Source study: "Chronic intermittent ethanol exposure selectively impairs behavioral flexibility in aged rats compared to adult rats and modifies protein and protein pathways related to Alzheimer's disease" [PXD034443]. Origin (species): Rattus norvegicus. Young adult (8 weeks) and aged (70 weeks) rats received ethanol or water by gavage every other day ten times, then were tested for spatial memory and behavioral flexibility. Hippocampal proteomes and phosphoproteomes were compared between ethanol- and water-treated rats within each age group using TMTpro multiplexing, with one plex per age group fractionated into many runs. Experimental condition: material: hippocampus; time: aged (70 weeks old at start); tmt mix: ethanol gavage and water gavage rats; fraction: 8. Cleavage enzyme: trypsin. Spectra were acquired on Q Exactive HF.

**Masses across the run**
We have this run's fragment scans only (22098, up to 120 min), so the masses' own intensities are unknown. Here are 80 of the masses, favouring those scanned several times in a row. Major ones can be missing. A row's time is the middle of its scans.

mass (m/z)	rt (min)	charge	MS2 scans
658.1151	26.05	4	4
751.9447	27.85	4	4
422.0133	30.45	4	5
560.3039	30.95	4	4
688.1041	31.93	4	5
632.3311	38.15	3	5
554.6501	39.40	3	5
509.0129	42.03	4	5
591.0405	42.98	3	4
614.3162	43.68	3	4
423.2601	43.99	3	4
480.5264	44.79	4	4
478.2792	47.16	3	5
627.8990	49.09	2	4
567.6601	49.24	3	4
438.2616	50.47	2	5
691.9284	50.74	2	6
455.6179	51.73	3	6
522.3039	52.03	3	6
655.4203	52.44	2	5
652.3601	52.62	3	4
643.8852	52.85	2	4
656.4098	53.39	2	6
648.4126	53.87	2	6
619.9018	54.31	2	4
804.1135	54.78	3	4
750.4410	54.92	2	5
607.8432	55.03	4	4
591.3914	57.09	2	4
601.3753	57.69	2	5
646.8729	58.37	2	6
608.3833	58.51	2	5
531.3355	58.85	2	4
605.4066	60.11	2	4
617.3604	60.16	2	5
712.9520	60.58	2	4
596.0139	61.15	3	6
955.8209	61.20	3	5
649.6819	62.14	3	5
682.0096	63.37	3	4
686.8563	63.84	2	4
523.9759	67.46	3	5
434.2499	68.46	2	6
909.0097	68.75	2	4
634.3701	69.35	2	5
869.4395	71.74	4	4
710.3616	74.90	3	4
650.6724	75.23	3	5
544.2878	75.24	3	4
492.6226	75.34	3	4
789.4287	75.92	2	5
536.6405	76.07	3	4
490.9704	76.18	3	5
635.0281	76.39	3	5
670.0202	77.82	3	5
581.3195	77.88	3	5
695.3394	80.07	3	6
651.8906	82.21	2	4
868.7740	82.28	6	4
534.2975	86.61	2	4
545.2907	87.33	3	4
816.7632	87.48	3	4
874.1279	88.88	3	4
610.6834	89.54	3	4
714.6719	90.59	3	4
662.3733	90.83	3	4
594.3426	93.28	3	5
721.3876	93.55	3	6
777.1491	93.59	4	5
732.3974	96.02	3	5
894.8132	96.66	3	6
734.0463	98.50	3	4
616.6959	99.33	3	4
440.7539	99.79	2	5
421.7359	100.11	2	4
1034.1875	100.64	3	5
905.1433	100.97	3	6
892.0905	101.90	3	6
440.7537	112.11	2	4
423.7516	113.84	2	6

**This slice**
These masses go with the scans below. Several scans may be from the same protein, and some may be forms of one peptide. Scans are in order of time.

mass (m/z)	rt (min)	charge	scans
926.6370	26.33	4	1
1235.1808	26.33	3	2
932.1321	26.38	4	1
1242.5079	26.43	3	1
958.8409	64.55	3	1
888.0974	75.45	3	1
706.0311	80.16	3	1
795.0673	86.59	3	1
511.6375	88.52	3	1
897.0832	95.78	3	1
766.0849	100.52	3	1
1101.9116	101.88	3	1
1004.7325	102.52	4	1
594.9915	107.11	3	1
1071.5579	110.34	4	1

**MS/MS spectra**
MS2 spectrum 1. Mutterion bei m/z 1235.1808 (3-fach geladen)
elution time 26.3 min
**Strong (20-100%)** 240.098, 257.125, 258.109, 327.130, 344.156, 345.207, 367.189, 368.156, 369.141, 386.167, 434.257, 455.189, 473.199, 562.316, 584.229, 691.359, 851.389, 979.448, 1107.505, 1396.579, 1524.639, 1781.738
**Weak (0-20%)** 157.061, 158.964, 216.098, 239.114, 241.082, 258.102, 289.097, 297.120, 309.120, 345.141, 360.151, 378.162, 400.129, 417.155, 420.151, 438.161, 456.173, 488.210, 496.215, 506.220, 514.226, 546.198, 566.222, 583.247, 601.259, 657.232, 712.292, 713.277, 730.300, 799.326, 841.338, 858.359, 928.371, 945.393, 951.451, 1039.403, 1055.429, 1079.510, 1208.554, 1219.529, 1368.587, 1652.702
Fragment assignments:
int(SQ)	216.098
int(QE-H2O)	240.098
int(QQ)	257.125
int(QE)	258.109
int(C(cam)Q)	289.097
int(QES-H2O)	327.130
int(SQQ)	344.156
int(QES)	345.141
y4-H2O	360.151
int(QQE-H2O)	368.156
y4	378.162
int(QQE)	386.167
int(C(cam)QQ)	417.155
b1	434.257
int(QQES)	473.199
y5-H2O	488.210
y5	506.220
int(QQEQ)	514.226
int(QEC(cam)Q)	546.198
b2	562.316
b3	691.359
b4	851.389
a5	951.451
b5	979.448
a6	1079.510
b6	1107.505
b7-NH3	1219.529
a8	1368.587
b8	1396.579
b9	1524.639
b10	1652.702
b11	1781.738
Best hit: (tmtpro)-EQEC(cam)QQEC(cam)QQESQQESQQESQQEQQGSS
Confidence: 0.90
Not ruled out: none
Source protein: Protein S100-A16 (S100a16, A6J6N9)

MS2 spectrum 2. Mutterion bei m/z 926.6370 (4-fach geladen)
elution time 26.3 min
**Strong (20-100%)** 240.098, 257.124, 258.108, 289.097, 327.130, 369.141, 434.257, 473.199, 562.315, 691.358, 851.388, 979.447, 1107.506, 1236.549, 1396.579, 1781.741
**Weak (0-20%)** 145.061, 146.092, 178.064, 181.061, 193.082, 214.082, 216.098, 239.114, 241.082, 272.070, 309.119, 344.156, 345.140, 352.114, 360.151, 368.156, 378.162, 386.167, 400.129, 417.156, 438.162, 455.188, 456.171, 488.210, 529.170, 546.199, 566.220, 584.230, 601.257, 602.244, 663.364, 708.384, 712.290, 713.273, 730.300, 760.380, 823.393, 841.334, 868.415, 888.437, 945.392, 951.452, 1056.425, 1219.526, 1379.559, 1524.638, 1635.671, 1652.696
The same neutral mass as scan 1, in a different charge state and at about the same time. The peaks in common include scan 1's b4, b5, b6, b8, b9, b10, b11 and y4.
Fragment assignments:
int(GS)	145.061
y2	193.082
int(SQ)	216.098
int(QE-H2O)	240.098
int(QQ)	257.124
int(QE)	258.108
int(C(cam)Q)	289.097
int(QES-H2O)	327.130
int(SQQ)	344.156
int(QES)	345.140
y4-H2O	360.151
int(QQE-H2O)	368.156
y4	378.162
int(QQE)	386.167
int(C(cam)QQ)	417.156
b1	434.257
int(QQES)	473.199
y5-H2O	488.210
int(QEC(cam)Q)	546.199
b2	562.315
a3	663.364
b3	691.358
a4	823.393
b4	851.388
a5	951.452
b5	979.447
b6	1107.506
b7-NH3	1219.526
b7	1236.549
b8-NH3	1379.559
b8	1396.579
b9	1524.638
b10-NH3	1635.671
b10	1652.696
b11	1781.741
Best hit: (tmtpro)-EQEC(cam)QQEC(cam)QQESQQESQQESQQEQQGSS
Confidence: 0.90
Not ruled out: none
Source protein: Protein S100-A16 (S100a16, A6J6N9)

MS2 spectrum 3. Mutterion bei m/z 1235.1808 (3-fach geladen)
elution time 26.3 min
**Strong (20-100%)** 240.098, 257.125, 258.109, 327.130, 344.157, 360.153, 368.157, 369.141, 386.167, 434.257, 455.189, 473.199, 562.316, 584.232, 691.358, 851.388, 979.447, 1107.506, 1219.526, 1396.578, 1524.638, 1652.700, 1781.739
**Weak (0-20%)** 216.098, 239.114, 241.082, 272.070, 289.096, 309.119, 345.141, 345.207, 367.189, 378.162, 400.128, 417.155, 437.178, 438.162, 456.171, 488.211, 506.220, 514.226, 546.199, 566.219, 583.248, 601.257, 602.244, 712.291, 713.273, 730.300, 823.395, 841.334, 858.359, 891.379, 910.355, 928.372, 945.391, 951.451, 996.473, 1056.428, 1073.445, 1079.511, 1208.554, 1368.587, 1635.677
The same precursor as scan 1 and at about the same time. The peaks in common include that scan's b5, b6, b8, b9, b10, b11, y4 and y5.
Fragment assignments:
int(SQ)	216.098
int(QE-H2O)	240.098
int(QQ)	257.125
int(QE)	258.109
int(C(cam)Q)	289.096
int(QES-H2O)	327.130
int(SQQ)	344.157
int(QES)	345.141
y4-H2O	360.153
int(QQE-H2O)	368.157
y4	378.162
int(QQE)	386.167
int(C(cam)QQ)	417.155
b1	434.257
int(QQES)	473.199
y5-H2O	488.211
y5	506.220
int(QQEQ)	514.226
int(QEC(cam)Q)	546.199
b2	562.316
b3	691.358
a4	823.395
b4	851.388
y8	891.379
a5	951.451
b5	979.447
a6	1079.511
b6	1107.506
b7-NH3	1219.526
a8	1368.587
b8	1396.578
b9	1524.638
b10-NH3	1635.677
b10	1652.700
b11	1781.739
Best hit: (tmtpro)-EQEC(cam)QQEC(cam)QQESQQESQQESQQEQQGSS
Confidence: 0.90
Not ruled out: none
Source protein: Protein S100-A16 (S100a16, A6J6N9)

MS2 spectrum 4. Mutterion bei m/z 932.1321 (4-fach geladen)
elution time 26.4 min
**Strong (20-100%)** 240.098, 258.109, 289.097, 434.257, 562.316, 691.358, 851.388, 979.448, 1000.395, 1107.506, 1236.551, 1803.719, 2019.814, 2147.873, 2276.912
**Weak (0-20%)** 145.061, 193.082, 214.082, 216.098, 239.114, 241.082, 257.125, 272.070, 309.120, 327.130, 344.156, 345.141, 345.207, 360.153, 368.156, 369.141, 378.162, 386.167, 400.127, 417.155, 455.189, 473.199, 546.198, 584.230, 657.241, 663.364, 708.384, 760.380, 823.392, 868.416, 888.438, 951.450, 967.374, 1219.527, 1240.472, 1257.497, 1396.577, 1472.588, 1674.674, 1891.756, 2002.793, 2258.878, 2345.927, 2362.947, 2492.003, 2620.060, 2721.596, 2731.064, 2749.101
Relative to scan 1, this peptide measures about 21.98 Da heavier. Shared peaks include scan 1's b1, b2, b3, b4, b5, b6, b8 and y4.
Fragment assignments:
int(GS)	145.061
y2	193.082
int(SQ)	216.098
int(QE-H2O)	240.098
int(QQ)	257.125
int(QE)	258.109
int(C(cam)Q)	289.097
int(QES-H2O)	327.130
int(SQQ)	344.156
int(QES)	345.141
y4-H2O	360.153
int(QQE-H2O)	368.156
y4	378.162
int(QQE)	386.167
int(C(cam)QQ)	417.155
b1	434.257
int(QQES)	473.199
int(QEC(cam)Q)	546.198
b2	562.316
y6	657.241
a3	663.364
b3	691.358
a4	823.392
b4	851.388
a5	951.450
b5	979.448
y9	1000.395
b6	1107.506
b7-NH3	1219.527
b7	1236.551
y11-NH3	1240.472
y11	1257.497
b8	1396.577
y13	1472.588
Best hit: (tmtpro)-EQEC(cam)QQEC(cam)QQESQQESQQESQQEQQGSS and a sodium ion in place of a proton (+21.982 Da), position not fixed by the fragments
Confidence: 0.90
Not ruled out: none
Source protein: Protein S100-A16 (S100a16, A6J6N9)

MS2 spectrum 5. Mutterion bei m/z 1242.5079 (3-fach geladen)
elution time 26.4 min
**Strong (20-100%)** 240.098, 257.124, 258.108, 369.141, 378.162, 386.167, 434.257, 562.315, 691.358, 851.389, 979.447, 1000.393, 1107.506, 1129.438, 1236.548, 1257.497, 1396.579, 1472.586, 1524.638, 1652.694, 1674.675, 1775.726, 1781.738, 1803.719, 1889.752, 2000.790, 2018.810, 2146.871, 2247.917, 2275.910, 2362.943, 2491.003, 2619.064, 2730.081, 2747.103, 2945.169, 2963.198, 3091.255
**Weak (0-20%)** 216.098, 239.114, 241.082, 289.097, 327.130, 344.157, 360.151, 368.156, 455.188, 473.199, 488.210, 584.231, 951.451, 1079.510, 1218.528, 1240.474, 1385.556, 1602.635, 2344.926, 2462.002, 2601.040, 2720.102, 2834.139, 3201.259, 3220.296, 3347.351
The same neutral mass as scan 4, in a different charge state and at about the same time. A modification may sit on another residue here, which would move the fragments between the two sites. The peaks in common include scan 4's b2, b3, b4, b5, b6, b7, b8 and y4.
Fragment assignments:
int(SQ)	216.098
int(QE-H2O)	240.098
int(QQ)	257.124
int(QE)	258.108
int(C(cam)Q)	289.097
int(SQQ)	344.157
y4-H2O	360.151
int(QQE-H2O)	368.156
y4	378.162
int(QQE)	386.167
b1	434.257
int(SQQE)	473.199
y5-H2O	488.210
b2	562.315
b3	691.358
b4	851.389
a5	951.451
b5	979.447
a6	1079.510
b6	1107.506
b7-H2O	1218.528
b7	1236.548
b8	1396.579
b9	1524.638
b10	1652.694
a11	1775.726
b11	1803.719
b13-H2O	2000.790
b13	2018.810
b14	2146.871
a15	2247.917
b15	2275.910
b16-H2O	2344.926
b16	2362.943
b17	2491.003
b18-H2O	2601.040
b18	2619.064
b19-H2O	2730.081
b21-H2O	2945.169
b21	2963.198
b22	3091.255
b23	3220.296
Best hit: (tmtpro)-EQEC(cam)QQEC(cam)QQESQQESQQESQQEQQGSS plus a sodium ion in place of a proton (+21.982 Da), site not determined
Confidence: 0.90
Not ruled out: none
Source protein: Protein S100-A16 (S100a16, A6J6N9)

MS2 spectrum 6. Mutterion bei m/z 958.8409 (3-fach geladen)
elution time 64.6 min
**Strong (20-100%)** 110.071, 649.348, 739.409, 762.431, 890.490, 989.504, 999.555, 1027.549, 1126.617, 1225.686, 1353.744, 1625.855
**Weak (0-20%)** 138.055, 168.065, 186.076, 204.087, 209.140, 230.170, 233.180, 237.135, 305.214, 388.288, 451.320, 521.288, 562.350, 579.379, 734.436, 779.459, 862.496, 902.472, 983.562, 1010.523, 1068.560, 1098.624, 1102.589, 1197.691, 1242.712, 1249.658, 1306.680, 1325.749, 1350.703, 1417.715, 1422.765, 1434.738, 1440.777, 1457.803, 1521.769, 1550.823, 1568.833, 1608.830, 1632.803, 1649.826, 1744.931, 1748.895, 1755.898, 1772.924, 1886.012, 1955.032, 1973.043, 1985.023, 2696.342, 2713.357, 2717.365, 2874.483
Fragment assignments:
immonium H	110.071
int(HV-CO)	209.140
int(HV)	237.135
tag ion	305.214
y1	451.320
b2	521.288
y2-NH3	562.350
y2	579.379
b3	649.348
a4	734.436
y3	739.409
b4	762.431
a5	862.496
b5	890.490
y4	902.472
y5	989.504
a6	999.555
b6-NH3	1010.523
b6	1027.549
b16(2+)	1068.560
a7	1098.624
y6	1102.589
b7	1126.617
a8	1197.691
b8	1225.686
y7	1249.658
y8	1306.680
a9	1325.749
b9	1353.744
y9-NH3	1417.715
b10-H2O	1422.765
y9	1434.738
b10	1440.777
y10	1521.769
b11-H2O	1550.823
b11	1568.833
b12-NH3	1608.830
b12	1625.855
y11-NH3	1632.803
y11	1649.826
a13	1744.931
y12	1748.895
b13-NH3	1755.898
b13	1772.924
b14	1886.012
b15-H2O	1955.032
b15	1973.043
y14	1985.023
Best hit: (tmtpro)-SEQLQHVVQSQGFISYC(cam)QK(tmtpro)
Confidence: 0.99
Not ruled out: none
Source protein: Protein transport protein Sec31A (Sec31a, Q9Z2Q1)

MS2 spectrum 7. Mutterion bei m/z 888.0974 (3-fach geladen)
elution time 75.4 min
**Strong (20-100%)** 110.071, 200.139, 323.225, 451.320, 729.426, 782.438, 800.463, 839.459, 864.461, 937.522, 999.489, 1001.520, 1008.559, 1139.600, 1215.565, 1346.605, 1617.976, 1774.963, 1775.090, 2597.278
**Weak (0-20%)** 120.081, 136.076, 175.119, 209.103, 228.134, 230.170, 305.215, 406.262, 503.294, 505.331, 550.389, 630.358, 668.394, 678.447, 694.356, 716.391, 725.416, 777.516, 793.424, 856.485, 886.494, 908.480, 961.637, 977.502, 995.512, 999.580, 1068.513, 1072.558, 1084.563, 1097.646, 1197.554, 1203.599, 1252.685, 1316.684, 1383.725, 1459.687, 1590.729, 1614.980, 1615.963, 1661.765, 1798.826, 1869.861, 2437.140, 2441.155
Fragment assignments:
immonium H	110.071
immonium Y	136.076
y1	175.119
tag ion	305.215
b1	406.262
b2	505.331
y6-CH4SO	630.358
b3	668.394
y6	694.356
b4	725.416
y7-CH4SO	729.426
b5	782.438
y7	793.424
y8-CH4SO	800.463
b6	839.459
y8	864.461
y9-CH4SO	937.522
b7	999.489
y9	1001.520
y10-CH4SO	1008.559
b8-H2O	1068.513
y10	1072.558
y11-CH4SO	1139.600
b9-H2O	1197.554
y11	1203.599
b9	1215.565
y12-CH4SO	1252.685
y12	1316.684
b10	1346.605
y13-CH4SO	1383.725
b11	1459.687
b12	1590.729
b13	1661.765
b14	1798.826
b15	1869.861
Best hit: (tmtpro)-TVYGGGC(cam)SEMLMAHAVTM(ox)LASR
Confidence: 0.99
Not ruled out: none
Source protein: T-complex protein 1 subunit beta (Cct2, Q5XIM9)

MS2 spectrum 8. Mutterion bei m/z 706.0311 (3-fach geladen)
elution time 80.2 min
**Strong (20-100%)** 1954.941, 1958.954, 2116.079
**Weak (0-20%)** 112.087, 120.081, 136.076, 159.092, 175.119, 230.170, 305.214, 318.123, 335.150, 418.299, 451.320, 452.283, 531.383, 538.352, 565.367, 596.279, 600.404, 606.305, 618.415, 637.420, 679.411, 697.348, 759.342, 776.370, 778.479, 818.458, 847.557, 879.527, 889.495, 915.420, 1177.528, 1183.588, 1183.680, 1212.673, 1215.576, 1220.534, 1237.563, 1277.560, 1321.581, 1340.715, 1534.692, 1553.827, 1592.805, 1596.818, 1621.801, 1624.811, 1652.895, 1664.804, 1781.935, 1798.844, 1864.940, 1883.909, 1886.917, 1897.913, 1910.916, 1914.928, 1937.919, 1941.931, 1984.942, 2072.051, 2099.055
Fragment assignments:
immonium R-NH3	112.087
immonium F	120.081
y1	175.119
tag ion	305.214
y2-NH3	318.123
y2	335.150
b1	452.283
b2	565.367
b3	679.411
y6-NH3	759.342
y6	776.370
b4	778.479
b5	879.527
y10-NH3	1220.534
y10	1237.563
y11-NH3	1321.581
b9	1340.715
y13-NH3	1534.692
b11	1553.827
b12	1652.895
y14	1664.804
b13	1781.935
precursor	2116.079
Best hit: (tmtpro)-FLNVTPNVEVNVEC(cam)R plus a sodium ion in place of a proton (+21.982 Da), site not determined
Confidence: 0.90
Not ruled out: none
Source protein: Sodium/potassium-transporting ATPase subunit beta-2 (Atp1b2, P13638)

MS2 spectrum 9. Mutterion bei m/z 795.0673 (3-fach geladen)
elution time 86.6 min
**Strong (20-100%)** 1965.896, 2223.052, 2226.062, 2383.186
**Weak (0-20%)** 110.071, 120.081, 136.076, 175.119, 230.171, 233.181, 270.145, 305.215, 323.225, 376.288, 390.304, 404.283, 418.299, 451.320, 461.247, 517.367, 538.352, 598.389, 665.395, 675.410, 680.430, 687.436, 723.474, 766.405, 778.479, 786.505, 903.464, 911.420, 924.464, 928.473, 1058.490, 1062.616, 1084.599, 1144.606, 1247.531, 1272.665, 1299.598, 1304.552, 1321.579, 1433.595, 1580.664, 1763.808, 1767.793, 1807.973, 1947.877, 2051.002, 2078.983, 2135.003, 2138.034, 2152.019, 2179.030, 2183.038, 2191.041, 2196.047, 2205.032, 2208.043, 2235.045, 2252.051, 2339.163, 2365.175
Fragment assignments:
immonium F	120.081
immonium Y	136.076
y1	175.119
tag ion	305.215
a1	390.304
b1	418.299
y4	461.247
b3-H2O	598.389
b4	687.436
b5	786.505
y8	911.420
y9	1058.490
b7	1084.599
y12	1299.598
y13-NH3	1433.595
y14-NH3	1580.664
y16	1767.793
y18-H2O	1947.877
y18	1965.896
b16	2051.002
b17	2138.034
precursor	2383.186
Best hit: (tmtpro)-LPTAVFEGPSFGYTEQSAR plus a sodium ion in place of a proton (+21.982 Da), site not determined
Confidence: 0.90
Not ruled out: none
Source protein: Dystrobrevin, alpha (Dtna, A0A8I6AQU5)

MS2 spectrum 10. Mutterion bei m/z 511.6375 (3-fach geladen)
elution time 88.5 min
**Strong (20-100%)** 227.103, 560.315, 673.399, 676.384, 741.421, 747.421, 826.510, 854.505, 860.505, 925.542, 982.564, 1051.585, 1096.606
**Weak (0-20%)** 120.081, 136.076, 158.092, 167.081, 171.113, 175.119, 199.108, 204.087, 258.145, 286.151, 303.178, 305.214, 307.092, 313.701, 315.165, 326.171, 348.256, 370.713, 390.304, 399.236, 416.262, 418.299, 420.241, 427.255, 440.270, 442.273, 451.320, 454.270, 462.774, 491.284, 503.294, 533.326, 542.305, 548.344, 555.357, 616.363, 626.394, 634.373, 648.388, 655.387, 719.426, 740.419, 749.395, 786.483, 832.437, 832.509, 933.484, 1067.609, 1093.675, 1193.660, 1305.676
Fragment assignments:
y1-NH3	158.092
int(LG)	171.113
y1	175.119
int(LGS)	258.145
y3-NH3	286.151
y3	303.178
tag ion	305.214
int(GSIG)	315.165
a1	390.304
y4-NH3	399.236
y4	416.262
b1	418.299
int(EAIL)	427.255
y5	503.294
y6-H2O	542.305
y6	560.315
a3	648.388
y7-H2O	655.387
y7	673.399
b3	676.384
a4	719.426
b4	747.421
y8	786.483
a5	832.509
b5	860.505
Best hit: (tmtpro)-LEEAILGSIGAR
Confidence: 0.99
Not ruled out: none
Source protein: Dedicator of cytokinesis 7 (Dock7, A0A8I6ACL2)

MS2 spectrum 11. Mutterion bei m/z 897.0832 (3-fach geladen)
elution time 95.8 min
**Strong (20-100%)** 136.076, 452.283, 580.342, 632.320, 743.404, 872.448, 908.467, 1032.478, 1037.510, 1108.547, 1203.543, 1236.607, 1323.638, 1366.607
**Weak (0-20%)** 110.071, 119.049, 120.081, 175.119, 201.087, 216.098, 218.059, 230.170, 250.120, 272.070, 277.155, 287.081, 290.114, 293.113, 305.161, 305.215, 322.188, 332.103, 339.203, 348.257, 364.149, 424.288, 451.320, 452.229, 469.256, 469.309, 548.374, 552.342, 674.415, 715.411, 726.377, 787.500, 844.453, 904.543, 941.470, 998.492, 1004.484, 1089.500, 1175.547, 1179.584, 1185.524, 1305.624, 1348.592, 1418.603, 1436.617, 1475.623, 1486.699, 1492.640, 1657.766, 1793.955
Fragment assignments:
immonium F	120.081
immonium Y	136.076
y1	175.119
int(AE)	201.087
int(SGA)	216.098
int(C(cam)G)	218.059
int(YL)	277.155
int(YE)	293.113
y2-NH3	305.161
tag ion	305.215
y2	322.188
int(C(cam)GN)	332.103
int(AEY)	364.149
a1	424.288
y3-NH3	452.229
b1	452.283
y3	469.256
a2	552.342
b2	580.342
y4	632.320
a3	715.411
b3-NH3	726.377
b3	743.404
a4	844.453
b4	872.448
y6	908.467
a5	1004.484
b5	1032.478
y7	1037.510
b6	1089.500
y8	1108.547
a7	1175.547
y9	1179.584
b7-H2O	1185.524
b7	1203.543
y10	1236.607
y11-H2O	1305.624
y11	1323.638
b8-H2O	1348.592
b8	1366.607
b9-NH3	1436.617
y12	1486.699
b10-H2O	1492.640
y14	1657.766
Best hit: (tmtpro)-FQYEC(cam)GNYSGAAEYLYFFR
Confidence: 0.99
Not ruled out: none
Source protein: Eukaryotic translation initiation factor 3 subunit E (Eif3e, Q641X8)

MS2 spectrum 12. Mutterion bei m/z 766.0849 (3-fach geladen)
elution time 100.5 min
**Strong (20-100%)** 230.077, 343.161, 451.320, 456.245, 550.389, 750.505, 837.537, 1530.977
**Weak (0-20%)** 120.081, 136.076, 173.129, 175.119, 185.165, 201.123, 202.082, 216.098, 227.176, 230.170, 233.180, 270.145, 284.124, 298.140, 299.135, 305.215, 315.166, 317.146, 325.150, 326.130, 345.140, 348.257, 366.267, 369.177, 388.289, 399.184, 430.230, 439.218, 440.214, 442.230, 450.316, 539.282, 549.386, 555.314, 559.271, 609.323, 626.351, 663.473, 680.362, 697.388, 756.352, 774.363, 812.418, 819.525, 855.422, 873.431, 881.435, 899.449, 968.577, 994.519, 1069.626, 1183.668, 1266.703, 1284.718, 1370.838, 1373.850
Fragment assignments:
int(SI-CO)	173.129
int(SI)	201.123
a2	202.082
int(TN)	216.098
int(LL)	227.176
b2	230.077
int(TNT-H2O)	299.135
tag ion	305.215
a3	315.166
int(TNT)	317.146
b3-H2O	325.150
b3	343.161
int(AADS)	345.140
int(ITNT)	430.230
b4-NH3	439.218
y1	451.320
b4	456.245
y2	550.389
b5	555.314
b6-NH3	609.323
b6	626.351
y3	663.473
b7-NH3	680.362
b7	697.388
y4	750.505
b8	812.418
y5-H2O	819.525
y5	837.537
b9-H2O	881.435
b9	899.449
y6	968.577
b10-H2O	994.519
y7	1069.626
y8	1183.668
y9-H2O	1266.703
y9	1284.718
Best hit: NDLLVAADSITNTMSSLVK(tmtpro)
Confidence: 0.99
Not ruled out: none
Source protein: Dystrobrevin, alpha (Dtna, A0A8I6AQU5)

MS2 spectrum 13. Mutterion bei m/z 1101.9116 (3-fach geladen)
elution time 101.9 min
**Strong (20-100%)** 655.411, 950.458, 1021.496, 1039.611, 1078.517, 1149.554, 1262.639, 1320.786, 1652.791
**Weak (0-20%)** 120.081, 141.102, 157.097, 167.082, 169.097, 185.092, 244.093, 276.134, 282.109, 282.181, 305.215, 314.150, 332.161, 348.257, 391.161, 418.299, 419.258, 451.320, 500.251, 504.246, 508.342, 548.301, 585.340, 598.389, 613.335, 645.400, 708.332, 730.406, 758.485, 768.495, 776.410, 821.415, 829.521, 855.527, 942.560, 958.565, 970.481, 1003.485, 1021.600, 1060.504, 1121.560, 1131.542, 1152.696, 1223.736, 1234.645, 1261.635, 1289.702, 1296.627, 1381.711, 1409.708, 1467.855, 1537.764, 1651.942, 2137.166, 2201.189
Fragment assignments:
immonium F	120.081
int(PA-CO)	141.102
int(PS-CO)	157.097
int(PS-H2O)	167.082
int(PA)	169.097
int(PS)	185.092
int(QD)	244.093
int(FQ)	276.134
int(PAL)	282.181
tag ion	305.215
int(PSF-H2O)	314.150
int(PSF)	332.161
int(FQD)	391.161
b1	419.258
y1	451.320
int(PSFPA)	500.251
int(LFQD)	504.246
b2	548.301
y2	598.389
int(PSFPAL)	613.335
y3	655.411
b3	708.332
y4	768.495
b4	821.415
y5	855.527
y6	942.560
b5	950.458
b6-H2O	1003.485
b6	1021.496
y7-H2O	1021.600
y7	1039.611
b7-H2O	1060.504
b7	1078.517
a8	1121.560
b8-H2O	1131.542
b8	1149.554
y8	1152.696
y9	1223.736
a9	1234.645
b9	1262.639
y22-H2O(2+)	1289.702
y10	1320.786
a10	1381.711
b10	1409.708
y11	1467.855
b11	1537.764
y13	1651.942
b12	1652.791
y17-H2O	2137.166
Best hit: (tmtpro)-NEC(cam)LEAGALFQDPSFPALPSSLGFK(tmtpro)
Confidence: 0.99
Not ruled out: none
Source protein: Calpain-2 catalytic subunit (Capn2, Q07009)

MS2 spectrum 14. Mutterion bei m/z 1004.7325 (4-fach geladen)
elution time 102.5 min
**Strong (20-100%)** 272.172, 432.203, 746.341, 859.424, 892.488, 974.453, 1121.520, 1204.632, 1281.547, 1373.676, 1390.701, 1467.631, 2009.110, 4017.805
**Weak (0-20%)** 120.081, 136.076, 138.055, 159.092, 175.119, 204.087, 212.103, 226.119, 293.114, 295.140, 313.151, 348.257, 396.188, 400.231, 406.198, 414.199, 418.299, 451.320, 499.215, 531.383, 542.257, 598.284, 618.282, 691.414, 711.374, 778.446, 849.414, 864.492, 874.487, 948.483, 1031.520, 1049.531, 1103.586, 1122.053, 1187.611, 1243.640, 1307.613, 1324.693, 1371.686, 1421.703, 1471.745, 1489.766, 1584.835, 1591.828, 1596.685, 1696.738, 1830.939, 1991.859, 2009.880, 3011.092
Fragment assignments:
immonium F	120.081
immonium Y	136.076
immonium W	159.092
y1	175.119
int(NP)	212.103
y2	272.172
int(YE)	293.114
int(PNT-H2O)	295.140
int(PNT)	313.151
int(LYE)	406.198
int(PTNT)	414.199
b1	418.299
y3	432.203
int(PNTGE)	499.215
b2	531.383
int(PTNTQ)	542.257
int(PNTGEV)	598.284
y4	618.282
b3	691.414
y5	746.341
b4	778.446
y6	859.424
a5	864.492
b5-H2O	874.487
b5	892.488
y7	974.453
b7	1103.586
y8	1121.520
b8-NH3	1187.611
b8	1204.632
b9-H2O	1243.640
y9	1281.547
b10-NH3	1373.676
b10	1390.701
y10	1467.631
b11-H2O	1471.745
b11	1489.766
b12-H2O	1584.835
y12	1696.738
y15-NH3	1991.859
Best hit: (tmtpro)-ILC(cam)SNPNTGEVLYELPTNTQWC(cam)FDIQWC(cam)PR
Confidence: 0.99
Not ruled out: none
Source protein: Protein transport protein Sec31A (Sec31a, Q9Z2Q1)

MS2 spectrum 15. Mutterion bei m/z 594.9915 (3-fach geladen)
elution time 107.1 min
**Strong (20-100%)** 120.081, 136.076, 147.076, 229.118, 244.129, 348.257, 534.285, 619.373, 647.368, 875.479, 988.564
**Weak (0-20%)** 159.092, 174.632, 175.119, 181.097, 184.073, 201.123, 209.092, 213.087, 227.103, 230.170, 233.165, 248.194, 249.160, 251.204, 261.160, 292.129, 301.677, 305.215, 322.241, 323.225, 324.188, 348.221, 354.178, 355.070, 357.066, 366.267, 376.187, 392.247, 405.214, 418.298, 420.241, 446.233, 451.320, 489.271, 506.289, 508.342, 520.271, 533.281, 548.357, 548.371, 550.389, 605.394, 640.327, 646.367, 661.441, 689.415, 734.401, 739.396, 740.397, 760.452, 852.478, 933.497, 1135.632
Fragment assignments:
immonium F	120.081
immonium Y	136.076
y1	147.076
int(ID-CO)	201.123
y2-NH3	227.103
int(ID)	229.118
int(LF-CO)	233.165
y2	244.129
int(LF)	261.160
int(YQ)	292.129
tag ion	305.215
y3-H2O	354.178
int(DLF)	376.187
a1	392.247
int(LYQ)	405.214
b1	420.241
int(IDLF)	489.271
a2	506.289
b2	534.285
a3	619.373
b3	647.368
b4	760.452
b5	875.479
b6	988.564
b7	1135.632
Best hit: (tmtpro)-DNIIDLFLYQPQ
Confidence: 0.99
Not ruled out: none
Source protein: Eukaryotic translation initiation factor 3 subunit E (Eif3e, Q641X8)

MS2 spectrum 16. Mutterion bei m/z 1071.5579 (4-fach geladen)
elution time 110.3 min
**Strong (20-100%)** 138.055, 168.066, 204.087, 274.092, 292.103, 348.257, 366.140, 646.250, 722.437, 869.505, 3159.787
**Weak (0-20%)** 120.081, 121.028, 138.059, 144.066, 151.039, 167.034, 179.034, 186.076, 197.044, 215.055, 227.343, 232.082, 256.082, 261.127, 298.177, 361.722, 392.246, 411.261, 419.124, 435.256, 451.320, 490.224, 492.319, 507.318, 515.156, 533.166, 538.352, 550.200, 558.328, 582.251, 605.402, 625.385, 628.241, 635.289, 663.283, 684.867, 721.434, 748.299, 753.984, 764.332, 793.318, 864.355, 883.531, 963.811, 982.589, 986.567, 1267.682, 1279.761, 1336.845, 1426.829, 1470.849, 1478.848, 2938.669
Fragment assignments: none
Best hit: unknown

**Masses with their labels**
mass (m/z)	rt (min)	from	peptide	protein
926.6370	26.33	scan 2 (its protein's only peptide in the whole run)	(tmtpro)-EQEC(cam)QQEC(cam)QQESQQESQQESQQEQQGSS	S100a16 (rests on one peptide)
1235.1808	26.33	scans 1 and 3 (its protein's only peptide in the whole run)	(tmtpro)-EQEC(cam)QQEC(cam)QQESQQESQQESQQEQQGSS	S100a16 (rests on one peptide)
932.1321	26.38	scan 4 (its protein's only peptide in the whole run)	(tmtpro)-EQEC(cam)QQEC(cam)QQESQQESQQESQQEQQGSS and a sodium ion in place of a proton (+21.982 Da), position not fixed by the fragments	S100a16 (rests on one peptide)
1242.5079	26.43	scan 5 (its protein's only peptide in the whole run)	(tmtpro)-EQEC(cam)QQEC(cam)QQESQQESQQESQQEQQGSS and a sodium ion in place of a proton (+21.982 Da), position not fixed by the fragments	S100a16 (rests on one peptide)
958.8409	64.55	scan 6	(tmtpro)-SEQLQHVVQSQGFISYC(cam)QK(tmtpro)	Sec31a
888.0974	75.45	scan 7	(tmtpro)-TVYGGGC(cam)SEMLMAHAVTM(ox)LASR	Cct2
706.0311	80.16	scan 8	(tmtpro)-FLNVTPNVEVNVEC(cam)R with a sodium ion in place of a proton (+21.982 Da); the site is not settled	Atp1b2
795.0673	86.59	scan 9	(tmtpro)-LPTAVFEGPSFGYTEQSAR plus a sodium ion in place of a proton (+21.982 Da), site not determined	Dtna
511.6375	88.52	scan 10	(tmtpro)-LEEAILGSIGAR	Dock7
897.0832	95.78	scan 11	(tmtpro)-FQYEC(cam)GNYSGAAEYLYFFR	Eif3e
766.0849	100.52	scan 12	NDLLVAADSITNTMSSLVK(tmtpro)	Dtna
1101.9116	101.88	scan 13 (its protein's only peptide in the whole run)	(tmtpro)-NEC(cam)LEAGALFQDPSFPALPSSLGFK(tmtpro)	Capn2 (rests on one peptide)
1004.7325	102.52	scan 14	(tmtpro)-ILC(cam)SNPNTGEVLYELPTNTQWC(cam)FDIQWC(cam)PR	Sec31a
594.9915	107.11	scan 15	(tmtpro)-DNIIDLFLYQPQ	Eif3e
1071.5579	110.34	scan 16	not assigned	-

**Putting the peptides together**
- Scans 6 and 14: 2 peptides of Protein transport protein Sec31A (Sec31a, Q9Z2Q1). These scans cover residues 285-314 and 441-459 of its 1249 residues.
- Scans 9 and 12: 2 peptides of Dystrobrevin, alpha (Dtna, A0A8I6AQU5). These scans cover residues 177-195 and 612-630 of its 780 residues.
- Scans 11 and 15: 2 peptides of Eukaryotic translation initiation factor 3 subunit E (Eif3e, Q641X8). These scans cover residues 137-155 and 230-241 of its 445 residues.